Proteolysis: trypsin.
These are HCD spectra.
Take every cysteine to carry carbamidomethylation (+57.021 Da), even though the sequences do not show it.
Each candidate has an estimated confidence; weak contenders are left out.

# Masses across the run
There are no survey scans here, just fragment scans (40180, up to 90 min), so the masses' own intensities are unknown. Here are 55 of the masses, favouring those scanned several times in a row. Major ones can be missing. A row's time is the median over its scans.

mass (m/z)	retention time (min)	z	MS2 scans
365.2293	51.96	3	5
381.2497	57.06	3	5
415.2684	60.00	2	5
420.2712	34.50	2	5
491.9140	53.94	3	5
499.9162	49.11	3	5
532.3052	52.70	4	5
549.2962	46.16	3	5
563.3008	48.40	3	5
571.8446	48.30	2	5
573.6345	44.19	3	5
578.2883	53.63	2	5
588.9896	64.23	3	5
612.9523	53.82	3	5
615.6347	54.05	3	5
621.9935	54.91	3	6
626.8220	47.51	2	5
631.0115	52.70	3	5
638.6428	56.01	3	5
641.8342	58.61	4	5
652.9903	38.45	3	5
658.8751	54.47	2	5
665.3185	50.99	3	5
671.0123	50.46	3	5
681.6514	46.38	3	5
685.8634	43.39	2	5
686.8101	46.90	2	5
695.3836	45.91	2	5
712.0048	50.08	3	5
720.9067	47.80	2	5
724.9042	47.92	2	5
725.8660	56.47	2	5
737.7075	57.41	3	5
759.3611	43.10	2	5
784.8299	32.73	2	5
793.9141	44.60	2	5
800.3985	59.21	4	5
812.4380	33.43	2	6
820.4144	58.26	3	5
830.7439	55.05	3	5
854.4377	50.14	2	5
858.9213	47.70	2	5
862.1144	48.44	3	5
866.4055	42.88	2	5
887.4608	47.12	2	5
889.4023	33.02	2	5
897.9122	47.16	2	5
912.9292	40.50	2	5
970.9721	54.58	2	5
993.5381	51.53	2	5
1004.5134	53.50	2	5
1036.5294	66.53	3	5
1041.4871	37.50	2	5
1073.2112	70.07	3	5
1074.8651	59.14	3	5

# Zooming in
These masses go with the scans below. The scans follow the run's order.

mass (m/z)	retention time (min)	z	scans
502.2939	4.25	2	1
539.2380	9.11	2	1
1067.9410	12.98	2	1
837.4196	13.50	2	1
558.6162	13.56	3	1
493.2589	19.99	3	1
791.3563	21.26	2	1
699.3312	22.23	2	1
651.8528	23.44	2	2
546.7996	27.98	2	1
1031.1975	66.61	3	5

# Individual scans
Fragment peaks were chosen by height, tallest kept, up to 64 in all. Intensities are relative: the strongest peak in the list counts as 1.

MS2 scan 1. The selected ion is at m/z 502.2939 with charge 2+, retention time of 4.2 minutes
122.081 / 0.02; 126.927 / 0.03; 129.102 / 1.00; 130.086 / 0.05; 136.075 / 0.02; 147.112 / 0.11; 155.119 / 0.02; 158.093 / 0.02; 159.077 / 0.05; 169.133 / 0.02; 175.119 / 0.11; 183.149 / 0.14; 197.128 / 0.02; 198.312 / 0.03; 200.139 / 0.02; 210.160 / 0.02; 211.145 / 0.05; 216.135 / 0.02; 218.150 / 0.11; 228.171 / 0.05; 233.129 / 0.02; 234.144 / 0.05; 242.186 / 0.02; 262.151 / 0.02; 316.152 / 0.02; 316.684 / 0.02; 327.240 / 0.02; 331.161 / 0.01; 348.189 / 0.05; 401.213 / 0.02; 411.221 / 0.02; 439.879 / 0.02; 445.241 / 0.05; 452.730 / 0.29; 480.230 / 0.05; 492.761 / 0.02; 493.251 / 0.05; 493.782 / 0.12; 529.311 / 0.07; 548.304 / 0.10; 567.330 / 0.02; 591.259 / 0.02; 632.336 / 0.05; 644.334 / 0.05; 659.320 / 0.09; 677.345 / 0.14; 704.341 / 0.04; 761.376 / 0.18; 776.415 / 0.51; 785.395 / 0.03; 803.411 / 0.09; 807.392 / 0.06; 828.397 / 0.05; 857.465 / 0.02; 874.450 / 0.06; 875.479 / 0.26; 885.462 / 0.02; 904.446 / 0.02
Top candidate: KVVESLNSK
Confidence: 99%
Also possible: n/a
Peak assignments: 147.112 -> y1 | 234.144 -> y2 | 348.189 -> y3 | 548.304 -> y5 | 677.345 -> y6 | 776.415 -> y7 | 875.479 -> y8 | 228.171 -> b2 | 327.240 -> b3 | 857.465 -> b8 | 129.102 -> y1-H2O | 130.086 -> y1-NH3 | 216.135 -> y2-H2O | 331.161 -> y3-NH3 | 210.160 -> b2-H2O | 211.145 -> b2-NH3 | 493.782 -> precursor-NH3 2+ | 316.152 -> int. VES
Probably co-isolated: KAVLEEDAK [z=2] - 200.139 -> b2 | 218.150 -> y2 | 591.259 -> y5 | 704.341 -> y6 | 803.411 -> y7 | 874.450 -> y8

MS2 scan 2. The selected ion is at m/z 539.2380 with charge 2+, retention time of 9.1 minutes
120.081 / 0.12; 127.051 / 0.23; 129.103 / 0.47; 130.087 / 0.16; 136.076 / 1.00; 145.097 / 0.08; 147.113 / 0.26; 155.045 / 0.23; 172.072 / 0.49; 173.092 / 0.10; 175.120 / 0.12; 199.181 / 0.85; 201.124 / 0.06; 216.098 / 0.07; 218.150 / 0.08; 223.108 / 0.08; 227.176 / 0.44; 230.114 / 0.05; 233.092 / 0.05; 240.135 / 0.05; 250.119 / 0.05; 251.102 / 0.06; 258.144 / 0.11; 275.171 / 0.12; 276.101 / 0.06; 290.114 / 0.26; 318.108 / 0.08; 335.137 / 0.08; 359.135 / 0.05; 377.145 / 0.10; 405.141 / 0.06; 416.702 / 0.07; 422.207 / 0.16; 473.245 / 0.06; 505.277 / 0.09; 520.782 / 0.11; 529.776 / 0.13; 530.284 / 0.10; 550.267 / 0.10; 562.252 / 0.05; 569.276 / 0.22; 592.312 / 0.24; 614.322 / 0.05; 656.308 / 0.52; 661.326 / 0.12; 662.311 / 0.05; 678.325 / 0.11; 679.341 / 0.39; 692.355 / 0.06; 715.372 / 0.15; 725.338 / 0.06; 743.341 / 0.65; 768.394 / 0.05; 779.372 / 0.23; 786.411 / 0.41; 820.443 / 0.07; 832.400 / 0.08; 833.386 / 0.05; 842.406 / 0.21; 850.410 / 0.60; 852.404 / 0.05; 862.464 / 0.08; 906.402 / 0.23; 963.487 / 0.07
Top candidate: GNYSSFM[+15.9949]QK
Confidence: 99%
Also possible: n/a
Peak assignments: 147.113 -> y1 | 275.171 -> y2 | 422.207 -> y3 | 569.276 -> y4 | 656.308 -> y5 | 743.341 -> y6 | 906.402 -> y7 | 172.072 -> b2 | 335.137 -> b3 | 129.103 -> y1-H2O | 130.087 -> y1-NH3 | 258.144 -> y2-NH3 | 505.277 -> y4-CH4SO | 592.312 -> y5-CH4SO | 679.341 -> y6-CH4SO | 842.406 -> y7-CH4SO | 155.045 -> b2-NH3 | 318.108 -> b3-NH3 | 405.141 -> b4-NH3 | 120.081 -> imm. F | 136.076 -> imm. Y

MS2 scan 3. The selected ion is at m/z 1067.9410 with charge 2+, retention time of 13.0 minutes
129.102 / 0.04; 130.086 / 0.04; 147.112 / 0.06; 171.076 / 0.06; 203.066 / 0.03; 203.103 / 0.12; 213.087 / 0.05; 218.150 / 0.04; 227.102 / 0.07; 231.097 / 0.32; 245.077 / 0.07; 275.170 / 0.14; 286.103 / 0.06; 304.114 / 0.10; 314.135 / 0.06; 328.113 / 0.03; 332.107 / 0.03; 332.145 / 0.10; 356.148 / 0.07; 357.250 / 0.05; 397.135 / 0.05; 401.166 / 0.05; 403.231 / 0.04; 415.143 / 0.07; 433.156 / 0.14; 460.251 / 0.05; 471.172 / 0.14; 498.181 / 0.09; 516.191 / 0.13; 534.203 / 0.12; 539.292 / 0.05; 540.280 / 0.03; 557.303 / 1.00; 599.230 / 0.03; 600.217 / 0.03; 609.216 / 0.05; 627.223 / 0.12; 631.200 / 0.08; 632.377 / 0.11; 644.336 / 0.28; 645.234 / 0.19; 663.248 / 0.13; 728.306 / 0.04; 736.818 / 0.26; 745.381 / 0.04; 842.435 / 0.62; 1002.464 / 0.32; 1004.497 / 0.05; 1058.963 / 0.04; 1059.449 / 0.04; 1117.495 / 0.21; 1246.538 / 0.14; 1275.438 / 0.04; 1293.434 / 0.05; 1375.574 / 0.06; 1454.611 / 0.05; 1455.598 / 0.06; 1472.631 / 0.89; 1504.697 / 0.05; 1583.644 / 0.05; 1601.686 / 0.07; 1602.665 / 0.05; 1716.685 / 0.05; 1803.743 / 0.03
Top candidate: TETSDEPEEDCPTSPGQGAK
Confidence: 99%
Also possible: n/a
Peak assignments: 147.112 -> y1 | 218.150 -> y2 | 275.170 -> y3 | 403.231 -> y4 | 460.251 -> y5 | 557.303 -> y6 | 644.336 -> y7 | 745.381 -> y8 | 842.435 -> y9 | 1002.464 -> y10 | 1117.495 -> y11 | 1246.538 -> y12 | 1375.574 -> y13 | 1472.631 -> y14 | 736.818 -> y14 2+ | 1601.686 -> y15 | 1716.685 -> y16 | 1803.743 -> y17 | 231.097 -> b2 | 332.145 -> b3 | 534.203 -> b5 | 663.248 -> b6 | 1293.434 -> b11 | 129.102 -> y1-H2O | 130.086 -> y1-NH3 | 540.280 -> y6-NH3 | 1454.611 -> y14-H2O | 1455.598 -> y14-NH3 | 728.306 -> y14-NH3 2+ | 213.087 -> b2-H2O | 314.135 -> b3-H2O | 401.166 -> b4-H2O | 516.191 -> b5-H2O | 645.234 -> b6-H2O | 1275.438 -> b11-H2O | 203.103 -> a2 | 203.066 -> int. SD | 227.102 -> int. EP | 245.077 -> int. DE | 286.103 -> int. TSD-H2O | 304.114 -> int. TSD | 332.107 -> int. SDE | 433.156 -> int. ETSD | 471.172 -> int. DEPE | 631.200 -> int. PEEDC

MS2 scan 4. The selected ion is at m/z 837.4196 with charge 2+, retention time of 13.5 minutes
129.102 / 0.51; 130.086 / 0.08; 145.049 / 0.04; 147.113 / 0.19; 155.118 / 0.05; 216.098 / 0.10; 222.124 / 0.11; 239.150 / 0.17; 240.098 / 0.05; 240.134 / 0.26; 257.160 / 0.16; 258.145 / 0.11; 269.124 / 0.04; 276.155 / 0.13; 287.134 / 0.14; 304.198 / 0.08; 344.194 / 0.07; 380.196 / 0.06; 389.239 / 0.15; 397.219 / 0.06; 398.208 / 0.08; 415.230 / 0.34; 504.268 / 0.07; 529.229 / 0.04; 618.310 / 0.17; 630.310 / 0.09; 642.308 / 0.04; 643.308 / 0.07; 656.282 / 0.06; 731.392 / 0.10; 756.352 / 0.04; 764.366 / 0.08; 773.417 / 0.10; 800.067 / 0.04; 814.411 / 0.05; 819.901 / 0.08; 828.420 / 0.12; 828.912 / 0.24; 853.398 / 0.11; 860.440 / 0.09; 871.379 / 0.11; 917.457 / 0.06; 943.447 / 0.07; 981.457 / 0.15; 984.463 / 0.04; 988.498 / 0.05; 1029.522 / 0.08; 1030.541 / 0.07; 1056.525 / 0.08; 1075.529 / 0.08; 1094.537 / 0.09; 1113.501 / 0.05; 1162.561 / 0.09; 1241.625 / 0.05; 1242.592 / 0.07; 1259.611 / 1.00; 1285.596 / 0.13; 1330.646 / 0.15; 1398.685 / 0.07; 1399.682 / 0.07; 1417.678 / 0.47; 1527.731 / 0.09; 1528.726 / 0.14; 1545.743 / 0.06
Top candidate: KQSAPSSQEINDLEK
Confidence: 99%
Also possible: n/a
Peak assignments: 147.113 -> y1 | 276.155 -> y2 | 389.239 -> y3 | 504.268 -> y4 | 618.310 -> y5 | 731.392 -> y6 | 860.440 -> y7 | 988.498 -> y8 | 1075.529 -> y9 | 1162.561 -> y10 | 1259.611 -> y11 | 630.310 -> y11 2+ | 1330.646 -> y12 | 1417.678 -> y13 | 1545.743 -> y14 | 257.160 -> b2 | 344.194 -> b3 | 415.230 -> b4 | 814.411 -> b8 | 943.447 -> b9 | 1056.525 -> b10 | 1285.596 -> b12 | 643.308 -> b12 2+ | 1398.685 -> b13 | 1527.731 -> b14 | 764.366 -> b14 2+ | 129.102 -> y1-H2O | 130.086 -> y1-NH3 | 258.145 -> y2-H2O | 1242.592 -> y11-NH3 | 1399.682 -> y13-H2O | 1528.726 -> y14-NH3 | 239.150 -> b2-H2O | 240.134 -> b2-NH3 | 397.219 -> b4-H2O | 398.208 -> b4-NH3 | 828.420 -> precursor-H2O 2+ | 828.912 -> precursor-NH3 2+ | 216.098 -> int. QS | 269.124 -> int. QSA-H2O | 287.134 -> int. QSA | 529.229 -> int. PSSQE | 642.308 -> int. PSSQEI

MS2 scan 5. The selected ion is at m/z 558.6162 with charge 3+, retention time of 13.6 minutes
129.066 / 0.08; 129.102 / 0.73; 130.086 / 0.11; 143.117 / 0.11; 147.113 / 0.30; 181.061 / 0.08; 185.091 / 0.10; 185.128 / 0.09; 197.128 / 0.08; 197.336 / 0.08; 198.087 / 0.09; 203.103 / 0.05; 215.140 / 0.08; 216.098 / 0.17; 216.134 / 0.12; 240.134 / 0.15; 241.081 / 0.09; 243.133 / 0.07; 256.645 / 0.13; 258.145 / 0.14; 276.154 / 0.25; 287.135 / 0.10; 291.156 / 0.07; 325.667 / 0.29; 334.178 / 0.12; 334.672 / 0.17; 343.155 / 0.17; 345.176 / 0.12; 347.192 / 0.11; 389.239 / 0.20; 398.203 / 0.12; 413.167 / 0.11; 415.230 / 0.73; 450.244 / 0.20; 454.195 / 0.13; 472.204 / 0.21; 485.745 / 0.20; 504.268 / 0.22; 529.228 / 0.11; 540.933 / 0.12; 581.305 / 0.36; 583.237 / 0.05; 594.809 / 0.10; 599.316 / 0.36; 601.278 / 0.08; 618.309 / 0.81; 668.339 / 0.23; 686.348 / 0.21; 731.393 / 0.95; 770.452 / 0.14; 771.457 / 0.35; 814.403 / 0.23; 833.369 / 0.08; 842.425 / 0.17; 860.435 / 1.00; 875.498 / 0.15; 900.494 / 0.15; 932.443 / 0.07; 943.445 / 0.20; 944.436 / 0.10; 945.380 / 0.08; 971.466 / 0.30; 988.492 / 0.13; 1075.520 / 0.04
The same neutral mass as scan 4, at another charge and at about the same time. Recurring here: that scan's y2, y3, y4, y5, y6, y7, y8 and y9.
Top candidate: KQSAPSSQEINDLEK
Confidence: 99%
Also possible: n/a
Peak assignments: 147.113 -> y1 | 276.154 -> y2 | 389.239 -> y3 | 504.268 -> y4 | 618.309 -> y5 | 731.393 -> y6 | 860.435 -> y7 | 988.492 -> y8 | 1075.520 -> y9 | 415.230 -> b4 | 256.645 -> b5 2+ | 599.316 -> b6 | 686.348 -> b7 | 814.403 -> b8 | 943.445 -> b9 | 129.102 -> y1-H2O | 130.086 -> y1-NH3 | 258.145 -> y2-H2O | 601.278 -> y5-NH3 | 842.425 -> y7-H2O | 971.466 -> y8-NH3 | 485.745 -> y8-H2O 2+ | 240.134 -> b2-NH3 | 398.203 -> b4-NH3 | 581.305 -> b6-H2O | 291.156 -> b6-H2O 2+ | 668.339 -> b7-H2O | 334.672 -> b7-H2O 2+ | 185.091 -> int. PS | 198.087 -> int. QS-H2O | 215.140 -> int. EI-CO | 216.098 -> int. QS | 243.133 -> int. EI | 287.135 -> int. QSA | 472.204 -> int. EIND | 529.228 -> int. PSSQE

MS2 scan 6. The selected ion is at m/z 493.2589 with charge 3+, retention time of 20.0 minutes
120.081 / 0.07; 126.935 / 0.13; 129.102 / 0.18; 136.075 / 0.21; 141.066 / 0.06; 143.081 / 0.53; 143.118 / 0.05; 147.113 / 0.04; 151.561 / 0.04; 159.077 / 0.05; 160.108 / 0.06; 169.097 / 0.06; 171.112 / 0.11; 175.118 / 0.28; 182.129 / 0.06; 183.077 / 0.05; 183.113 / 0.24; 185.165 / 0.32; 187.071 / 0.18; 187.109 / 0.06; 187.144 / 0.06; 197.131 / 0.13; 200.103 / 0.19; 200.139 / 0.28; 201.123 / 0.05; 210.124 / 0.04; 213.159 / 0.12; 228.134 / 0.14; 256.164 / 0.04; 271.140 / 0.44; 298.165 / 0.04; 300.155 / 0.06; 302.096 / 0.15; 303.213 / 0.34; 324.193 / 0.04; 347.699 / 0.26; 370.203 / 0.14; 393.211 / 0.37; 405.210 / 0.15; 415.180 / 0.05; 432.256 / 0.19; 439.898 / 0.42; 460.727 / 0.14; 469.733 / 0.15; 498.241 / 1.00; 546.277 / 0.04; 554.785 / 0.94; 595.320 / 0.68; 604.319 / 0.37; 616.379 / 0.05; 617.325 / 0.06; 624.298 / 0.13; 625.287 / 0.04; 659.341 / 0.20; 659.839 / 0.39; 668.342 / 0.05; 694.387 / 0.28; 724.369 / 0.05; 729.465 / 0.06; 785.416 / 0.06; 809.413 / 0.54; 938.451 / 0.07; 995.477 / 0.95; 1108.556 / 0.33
Top candidate: AAQVLGEDVYEKR
Confidence: 99%
Also possible: n/a
Peak assignments: 175.118 -> y1 | 303.213 -> y2 | 432.256 -> y3 | 595.320 -> y4 | 298.165 -> y4 2+ | 694.387 -> y5 | 347.699 -> y5 2+ | 809.413 -> y6 | 405.210 -> y6 2+ | 938.451 -> y7 | 469.733 -> y7 2+ | 995.477 -> y8 | 498.241 -> y8 2+ | 1108.556 -> y9 | 554.785 -> y9 2+ | 604.319 -> y10 2+ | 668.342 -> y11 2+ | 143.081 -> b2 | 271.140 -> b3 | 370.203 -> b4 | 460.727 -> y7-H2O 2+ | 546.277 -> y9-NH3 2+ | 659.341 -> y11-H2O 2+ | 659.839 -> y11-NH3 2+ | 143.118 -> int. LG-CO | 159.077 -> int. GE-CO | 171.112 -> int. LG | 185.165 -> int. VL-CO | 187.071 -> int. GE | 200.103 -> int. AQ | 200.139 -> int. QV-CO | 213.159 -> int. VL | 228.134 -> int. QV | 300.155 -> int. LGE | 302.096 -> int. GED | 415.180 -> int. LGED | 136.075 -> imm. Y

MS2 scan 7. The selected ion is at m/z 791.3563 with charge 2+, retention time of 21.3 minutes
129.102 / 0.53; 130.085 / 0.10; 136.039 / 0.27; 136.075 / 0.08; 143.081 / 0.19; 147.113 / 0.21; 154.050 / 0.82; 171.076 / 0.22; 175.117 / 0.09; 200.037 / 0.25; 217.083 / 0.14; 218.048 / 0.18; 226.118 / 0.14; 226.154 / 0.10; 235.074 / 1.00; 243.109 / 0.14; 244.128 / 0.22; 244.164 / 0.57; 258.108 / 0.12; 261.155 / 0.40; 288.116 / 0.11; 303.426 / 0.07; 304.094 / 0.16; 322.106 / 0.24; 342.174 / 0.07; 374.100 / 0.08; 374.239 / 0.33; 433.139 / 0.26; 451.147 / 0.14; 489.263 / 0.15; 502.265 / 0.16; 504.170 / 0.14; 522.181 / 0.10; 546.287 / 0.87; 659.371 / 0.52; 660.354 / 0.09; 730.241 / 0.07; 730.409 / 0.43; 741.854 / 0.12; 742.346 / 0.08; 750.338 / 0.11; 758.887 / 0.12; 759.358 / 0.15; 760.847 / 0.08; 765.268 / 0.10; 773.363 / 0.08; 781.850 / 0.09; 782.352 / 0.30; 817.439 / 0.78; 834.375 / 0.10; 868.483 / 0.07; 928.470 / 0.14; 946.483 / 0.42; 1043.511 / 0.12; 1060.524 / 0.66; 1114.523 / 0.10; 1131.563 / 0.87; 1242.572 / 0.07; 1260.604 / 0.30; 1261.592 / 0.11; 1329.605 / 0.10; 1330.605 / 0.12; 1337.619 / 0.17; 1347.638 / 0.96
Top candidate: SM[+15.9949]SEANESALGDLNK
Confidence: 99%
Also possible: n/a
Peak assignments: 147.113 -> y1 | 261.155 -> y2 | 374.239 -> y3 | 489.263 -> y4 | 546.287 -> y5 | 659.371 -> y6 | 730.409 -> y7 | 817.439 -> y8 | 946.483 -> y9 | 1060.524 -> y10 | 1131.563 -> y11 | 1260.604 -> y12 | 1347.638 -> y13 | 235.074 -> b2 | 322.106 -> b3 | 451.147 -> b4 | 522.181 -> b5 | 765.268 -> b7 | 129.102 -> y1-H2O | 130.085 -> y1-NH3 | 244.128 -> y2-NH3 | 928.470 -> y9-H2O | 1330.605 -> y13-NH3 | 171.076 -> b2-CH4SO | 258.108 -> b3-CH4SO | 304.094 -> b3-H2O | 433.139 -> b4-H2O | 504.170 -> b5-H2O | 759.358 -> precursor-CH4SO 2+ | 782.352 -> precursor-H2O 2+ | 217.083 -> int. SE | 288.116 -> int. SEA

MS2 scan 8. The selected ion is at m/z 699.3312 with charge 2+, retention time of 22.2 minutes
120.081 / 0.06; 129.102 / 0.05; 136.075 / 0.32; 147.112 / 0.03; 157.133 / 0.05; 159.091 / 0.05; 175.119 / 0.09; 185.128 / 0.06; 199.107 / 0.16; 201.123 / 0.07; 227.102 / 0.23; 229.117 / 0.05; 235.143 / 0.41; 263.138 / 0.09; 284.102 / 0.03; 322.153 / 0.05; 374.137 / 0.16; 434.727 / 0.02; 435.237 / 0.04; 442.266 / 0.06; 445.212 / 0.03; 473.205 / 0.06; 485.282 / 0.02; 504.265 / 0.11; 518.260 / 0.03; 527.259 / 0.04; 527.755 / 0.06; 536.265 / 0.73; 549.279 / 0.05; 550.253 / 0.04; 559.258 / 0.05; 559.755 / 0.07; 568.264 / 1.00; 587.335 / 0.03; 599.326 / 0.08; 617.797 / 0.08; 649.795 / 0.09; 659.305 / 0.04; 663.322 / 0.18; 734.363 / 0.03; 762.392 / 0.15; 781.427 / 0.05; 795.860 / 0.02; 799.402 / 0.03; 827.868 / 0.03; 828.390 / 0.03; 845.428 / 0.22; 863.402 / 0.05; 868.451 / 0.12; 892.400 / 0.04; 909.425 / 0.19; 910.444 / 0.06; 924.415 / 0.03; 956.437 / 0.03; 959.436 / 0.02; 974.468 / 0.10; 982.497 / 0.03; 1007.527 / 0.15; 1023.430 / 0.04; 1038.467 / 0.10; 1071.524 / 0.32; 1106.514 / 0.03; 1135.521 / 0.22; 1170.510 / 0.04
Top candidate: VYPEM[+15.9949]VNNLM[+15.9949]R
Confidence: 99%
Also possible: n/a
Peak assignments: 175.119 -> y1 | 322.153 -> y2 | 435.237 -> y3 | 549.279 -> y4 | 663.322 -> y5 | 762.392 -> y6 | 909.425 -> y7 | 1038.467 -> y8 | 1135.521 -> y9 | 568.264 -> y9 2+ | 649.795 -> y10 2+ | 263.138 -> b2 | 485.282 -> y4-CH4SO | 599.326 -> y5-CH4SO | 845.428 -> y7-CH4SO | 892.400 -> y7-NH3 | 974.468 -> y8-CH4SO | 1071.524 -> y9-CH4SO | 536.265 -> y9-CH4SO 2+ | 559.258 -> y9-H2O 2+ | 559.755 -> y9-NH3 2+ | 617.797 -> y10-CH4SO 2+ | 235.143 -> a2 | 199.107 -> int. PE-CO | 227.102 -> int. PE | 374.137 -> int. PEM[+15.9949] | 473.205 -> int. PEM[+15.9949]V | 136.075 -> imm. Y

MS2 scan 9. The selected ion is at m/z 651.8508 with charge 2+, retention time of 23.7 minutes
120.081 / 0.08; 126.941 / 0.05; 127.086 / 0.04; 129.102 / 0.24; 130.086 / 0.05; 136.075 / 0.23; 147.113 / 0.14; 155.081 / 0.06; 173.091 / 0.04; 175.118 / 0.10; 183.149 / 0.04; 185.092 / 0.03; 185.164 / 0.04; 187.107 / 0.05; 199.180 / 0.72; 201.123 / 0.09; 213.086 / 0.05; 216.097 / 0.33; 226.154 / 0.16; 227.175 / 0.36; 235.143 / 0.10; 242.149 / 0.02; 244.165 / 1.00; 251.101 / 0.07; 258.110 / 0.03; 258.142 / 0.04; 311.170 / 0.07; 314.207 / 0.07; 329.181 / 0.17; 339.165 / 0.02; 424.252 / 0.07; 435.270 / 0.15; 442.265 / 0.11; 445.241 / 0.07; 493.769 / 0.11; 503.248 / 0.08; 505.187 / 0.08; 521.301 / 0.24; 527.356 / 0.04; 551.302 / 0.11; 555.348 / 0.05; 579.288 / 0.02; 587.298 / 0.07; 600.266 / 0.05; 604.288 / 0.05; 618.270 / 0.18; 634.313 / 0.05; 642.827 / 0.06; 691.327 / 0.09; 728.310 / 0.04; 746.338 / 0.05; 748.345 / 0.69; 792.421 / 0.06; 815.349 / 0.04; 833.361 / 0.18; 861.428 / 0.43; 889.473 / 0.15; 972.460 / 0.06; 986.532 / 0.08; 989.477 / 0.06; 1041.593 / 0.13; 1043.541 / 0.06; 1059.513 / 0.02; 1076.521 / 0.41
Top candidate: LLSQLGSTSGDPK
Confidence: 99%
Also possible: n/a
Peak assignments: 147.113 -> y1 | 244.165 -> y2 | 503.248 -> y5 | 604.288 -> y6 | 691.327 -> y7 | 748.345 -> y8 | 861.428 -> y9 | 989.477 -> y10 | 1076.521 -> y11 | 227.175 -> b2 | 314.207 -> b3 | 442.265 -> b4 | 555.348 -> b5 | 129.102 -> y1-H2O | 130.086 -> y1-NH3 | 226.154 -> y2-H2O | 972.460 -> y10-NH3 | 424.252 -> b4-H2O | 199.180 -> a2 | 527.356 -> a5 | 185.092 -> int. DP-CO | 201.123 -> int. LS | 213.086 -> int. DP | 216.097 -> int. SQ | 242.149 -> int. QL | 258.142 -> int. LGS | 311.170 -> int. LSQ-H2O | 329.181 -> int. LSQ

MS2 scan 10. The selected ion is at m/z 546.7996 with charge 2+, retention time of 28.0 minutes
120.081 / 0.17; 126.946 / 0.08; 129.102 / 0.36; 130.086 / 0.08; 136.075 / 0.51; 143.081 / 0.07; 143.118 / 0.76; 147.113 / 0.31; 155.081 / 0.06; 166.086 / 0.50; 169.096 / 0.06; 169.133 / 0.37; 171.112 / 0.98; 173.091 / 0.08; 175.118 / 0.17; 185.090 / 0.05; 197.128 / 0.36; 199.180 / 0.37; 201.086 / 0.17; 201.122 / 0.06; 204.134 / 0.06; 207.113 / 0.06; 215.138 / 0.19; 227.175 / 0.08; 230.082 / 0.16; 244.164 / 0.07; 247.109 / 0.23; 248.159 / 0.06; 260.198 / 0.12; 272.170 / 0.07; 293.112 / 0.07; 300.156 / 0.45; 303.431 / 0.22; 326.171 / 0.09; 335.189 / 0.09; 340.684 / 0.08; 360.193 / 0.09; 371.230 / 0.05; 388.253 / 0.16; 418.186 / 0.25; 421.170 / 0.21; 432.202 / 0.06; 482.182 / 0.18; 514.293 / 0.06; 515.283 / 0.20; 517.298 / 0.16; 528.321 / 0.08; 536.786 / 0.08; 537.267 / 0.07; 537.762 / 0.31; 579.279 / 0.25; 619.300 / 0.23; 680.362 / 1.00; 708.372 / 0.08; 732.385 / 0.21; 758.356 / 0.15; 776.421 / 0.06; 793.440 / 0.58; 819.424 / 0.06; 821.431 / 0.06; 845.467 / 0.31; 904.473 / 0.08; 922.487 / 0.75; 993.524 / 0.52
Top candidate: VAEIYEQLK
Confidence: 99%
Also possible: n/a
Peak assignments: 147.113 -> y1 | 260.198 -> y2 | 388.253 -> y3 | 517.298 -> y4 | 680.362 -> y5 | 340.684 -> y5 2+ | 793.440 -> y6 | 922.487 -> y7 | 993.524 -> y8 | 171.112 -> b2 | 300.156 -> b3 | 129.102 -> y1-H2O | 130.086 -> y1-NH3 | 371.230 -> y3-NH3 | 776.421 -> y6-NH3 | 904.473 -> y7-H2O | 143.118 -> a2 | 173.091 -> int. AE-CO | 201.086 -> int. AE | 293.112 -> int. YE | 421.170 -> int. YEQ | 136.075 -> imm. Y

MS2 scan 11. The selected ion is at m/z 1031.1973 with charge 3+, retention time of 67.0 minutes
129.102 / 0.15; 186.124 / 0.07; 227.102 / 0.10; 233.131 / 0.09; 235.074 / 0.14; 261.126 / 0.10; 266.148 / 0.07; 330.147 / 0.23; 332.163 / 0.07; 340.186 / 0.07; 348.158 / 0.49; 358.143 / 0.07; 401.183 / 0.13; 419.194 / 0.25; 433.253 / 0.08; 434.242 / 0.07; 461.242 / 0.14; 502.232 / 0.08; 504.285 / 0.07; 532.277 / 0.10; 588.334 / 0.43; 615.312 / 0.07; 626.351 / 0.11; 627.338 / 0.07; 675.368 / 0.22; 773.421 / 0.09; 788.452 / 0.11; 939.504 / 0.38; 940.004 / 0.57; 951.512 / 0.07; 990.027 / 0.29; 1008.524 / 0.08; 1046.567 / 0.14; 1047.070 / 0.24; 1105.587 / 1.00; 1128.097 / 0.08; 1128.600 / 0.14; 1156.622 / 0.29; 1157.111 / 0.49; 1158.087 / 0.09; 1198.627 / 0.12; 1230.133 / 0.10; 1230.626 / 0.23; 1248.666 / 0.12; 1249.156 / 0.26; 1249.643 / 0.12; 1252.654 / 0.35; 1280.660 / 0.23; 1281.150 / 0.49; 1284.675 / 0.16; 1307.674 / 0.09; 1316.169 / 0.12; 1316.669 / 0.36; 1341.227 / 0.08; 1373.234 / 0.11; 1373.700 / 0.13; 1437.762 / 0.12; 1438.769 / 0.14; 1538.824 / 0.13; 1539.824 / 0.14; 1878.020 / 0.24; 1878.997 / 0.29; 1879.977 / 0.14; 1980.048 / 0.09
Top candidate: ATGAQVSARPAAEQVFTMERLREITAER isolated at M+3
Confidence: 30%
Also possible: KDVSICYIVGCGRSGSTIFAEILSHYR isolated at M+3 (prob. 15%); ATGAQ[+0.9840]VSARPAAEQVFTMERLREITAER isolated at M+2 (prob. 5%)
Peak assignments under the best match: 1878.997 -> y15 | 940.004 -> y15 2+ | 615.312 -> b7 | 939.504 -> b10 | 1437.762 -> b15 | 1438.769 -> b15 iso1

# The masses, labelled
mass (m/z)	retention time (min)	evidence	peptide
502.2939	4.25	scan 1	KVVESLNSK
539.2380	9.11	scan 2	GNYSSFM[+15.9949]QK
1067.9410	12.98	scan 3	TETSDEPEEDCPTSPGQGAK
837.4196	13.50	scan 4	KQSAPSSQEINDLEK
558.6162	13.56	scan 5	KQSAPSSQEINDLEK
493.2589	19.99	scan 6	AAQVLGEDVYEKR
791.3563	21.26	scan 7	SM[+15.9949]SEANESALGDLNK
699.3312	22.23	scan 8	VYPEM[+15.9949]VNNLM[+15.9949]R
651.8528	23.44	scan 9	LLSQLGSTSGDPK
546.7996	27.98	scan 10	VAEIYEQLK
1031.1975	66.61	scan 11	ATGAQVSARPAAEQVFTMERLREITAER isolated at M+3 (only a guess)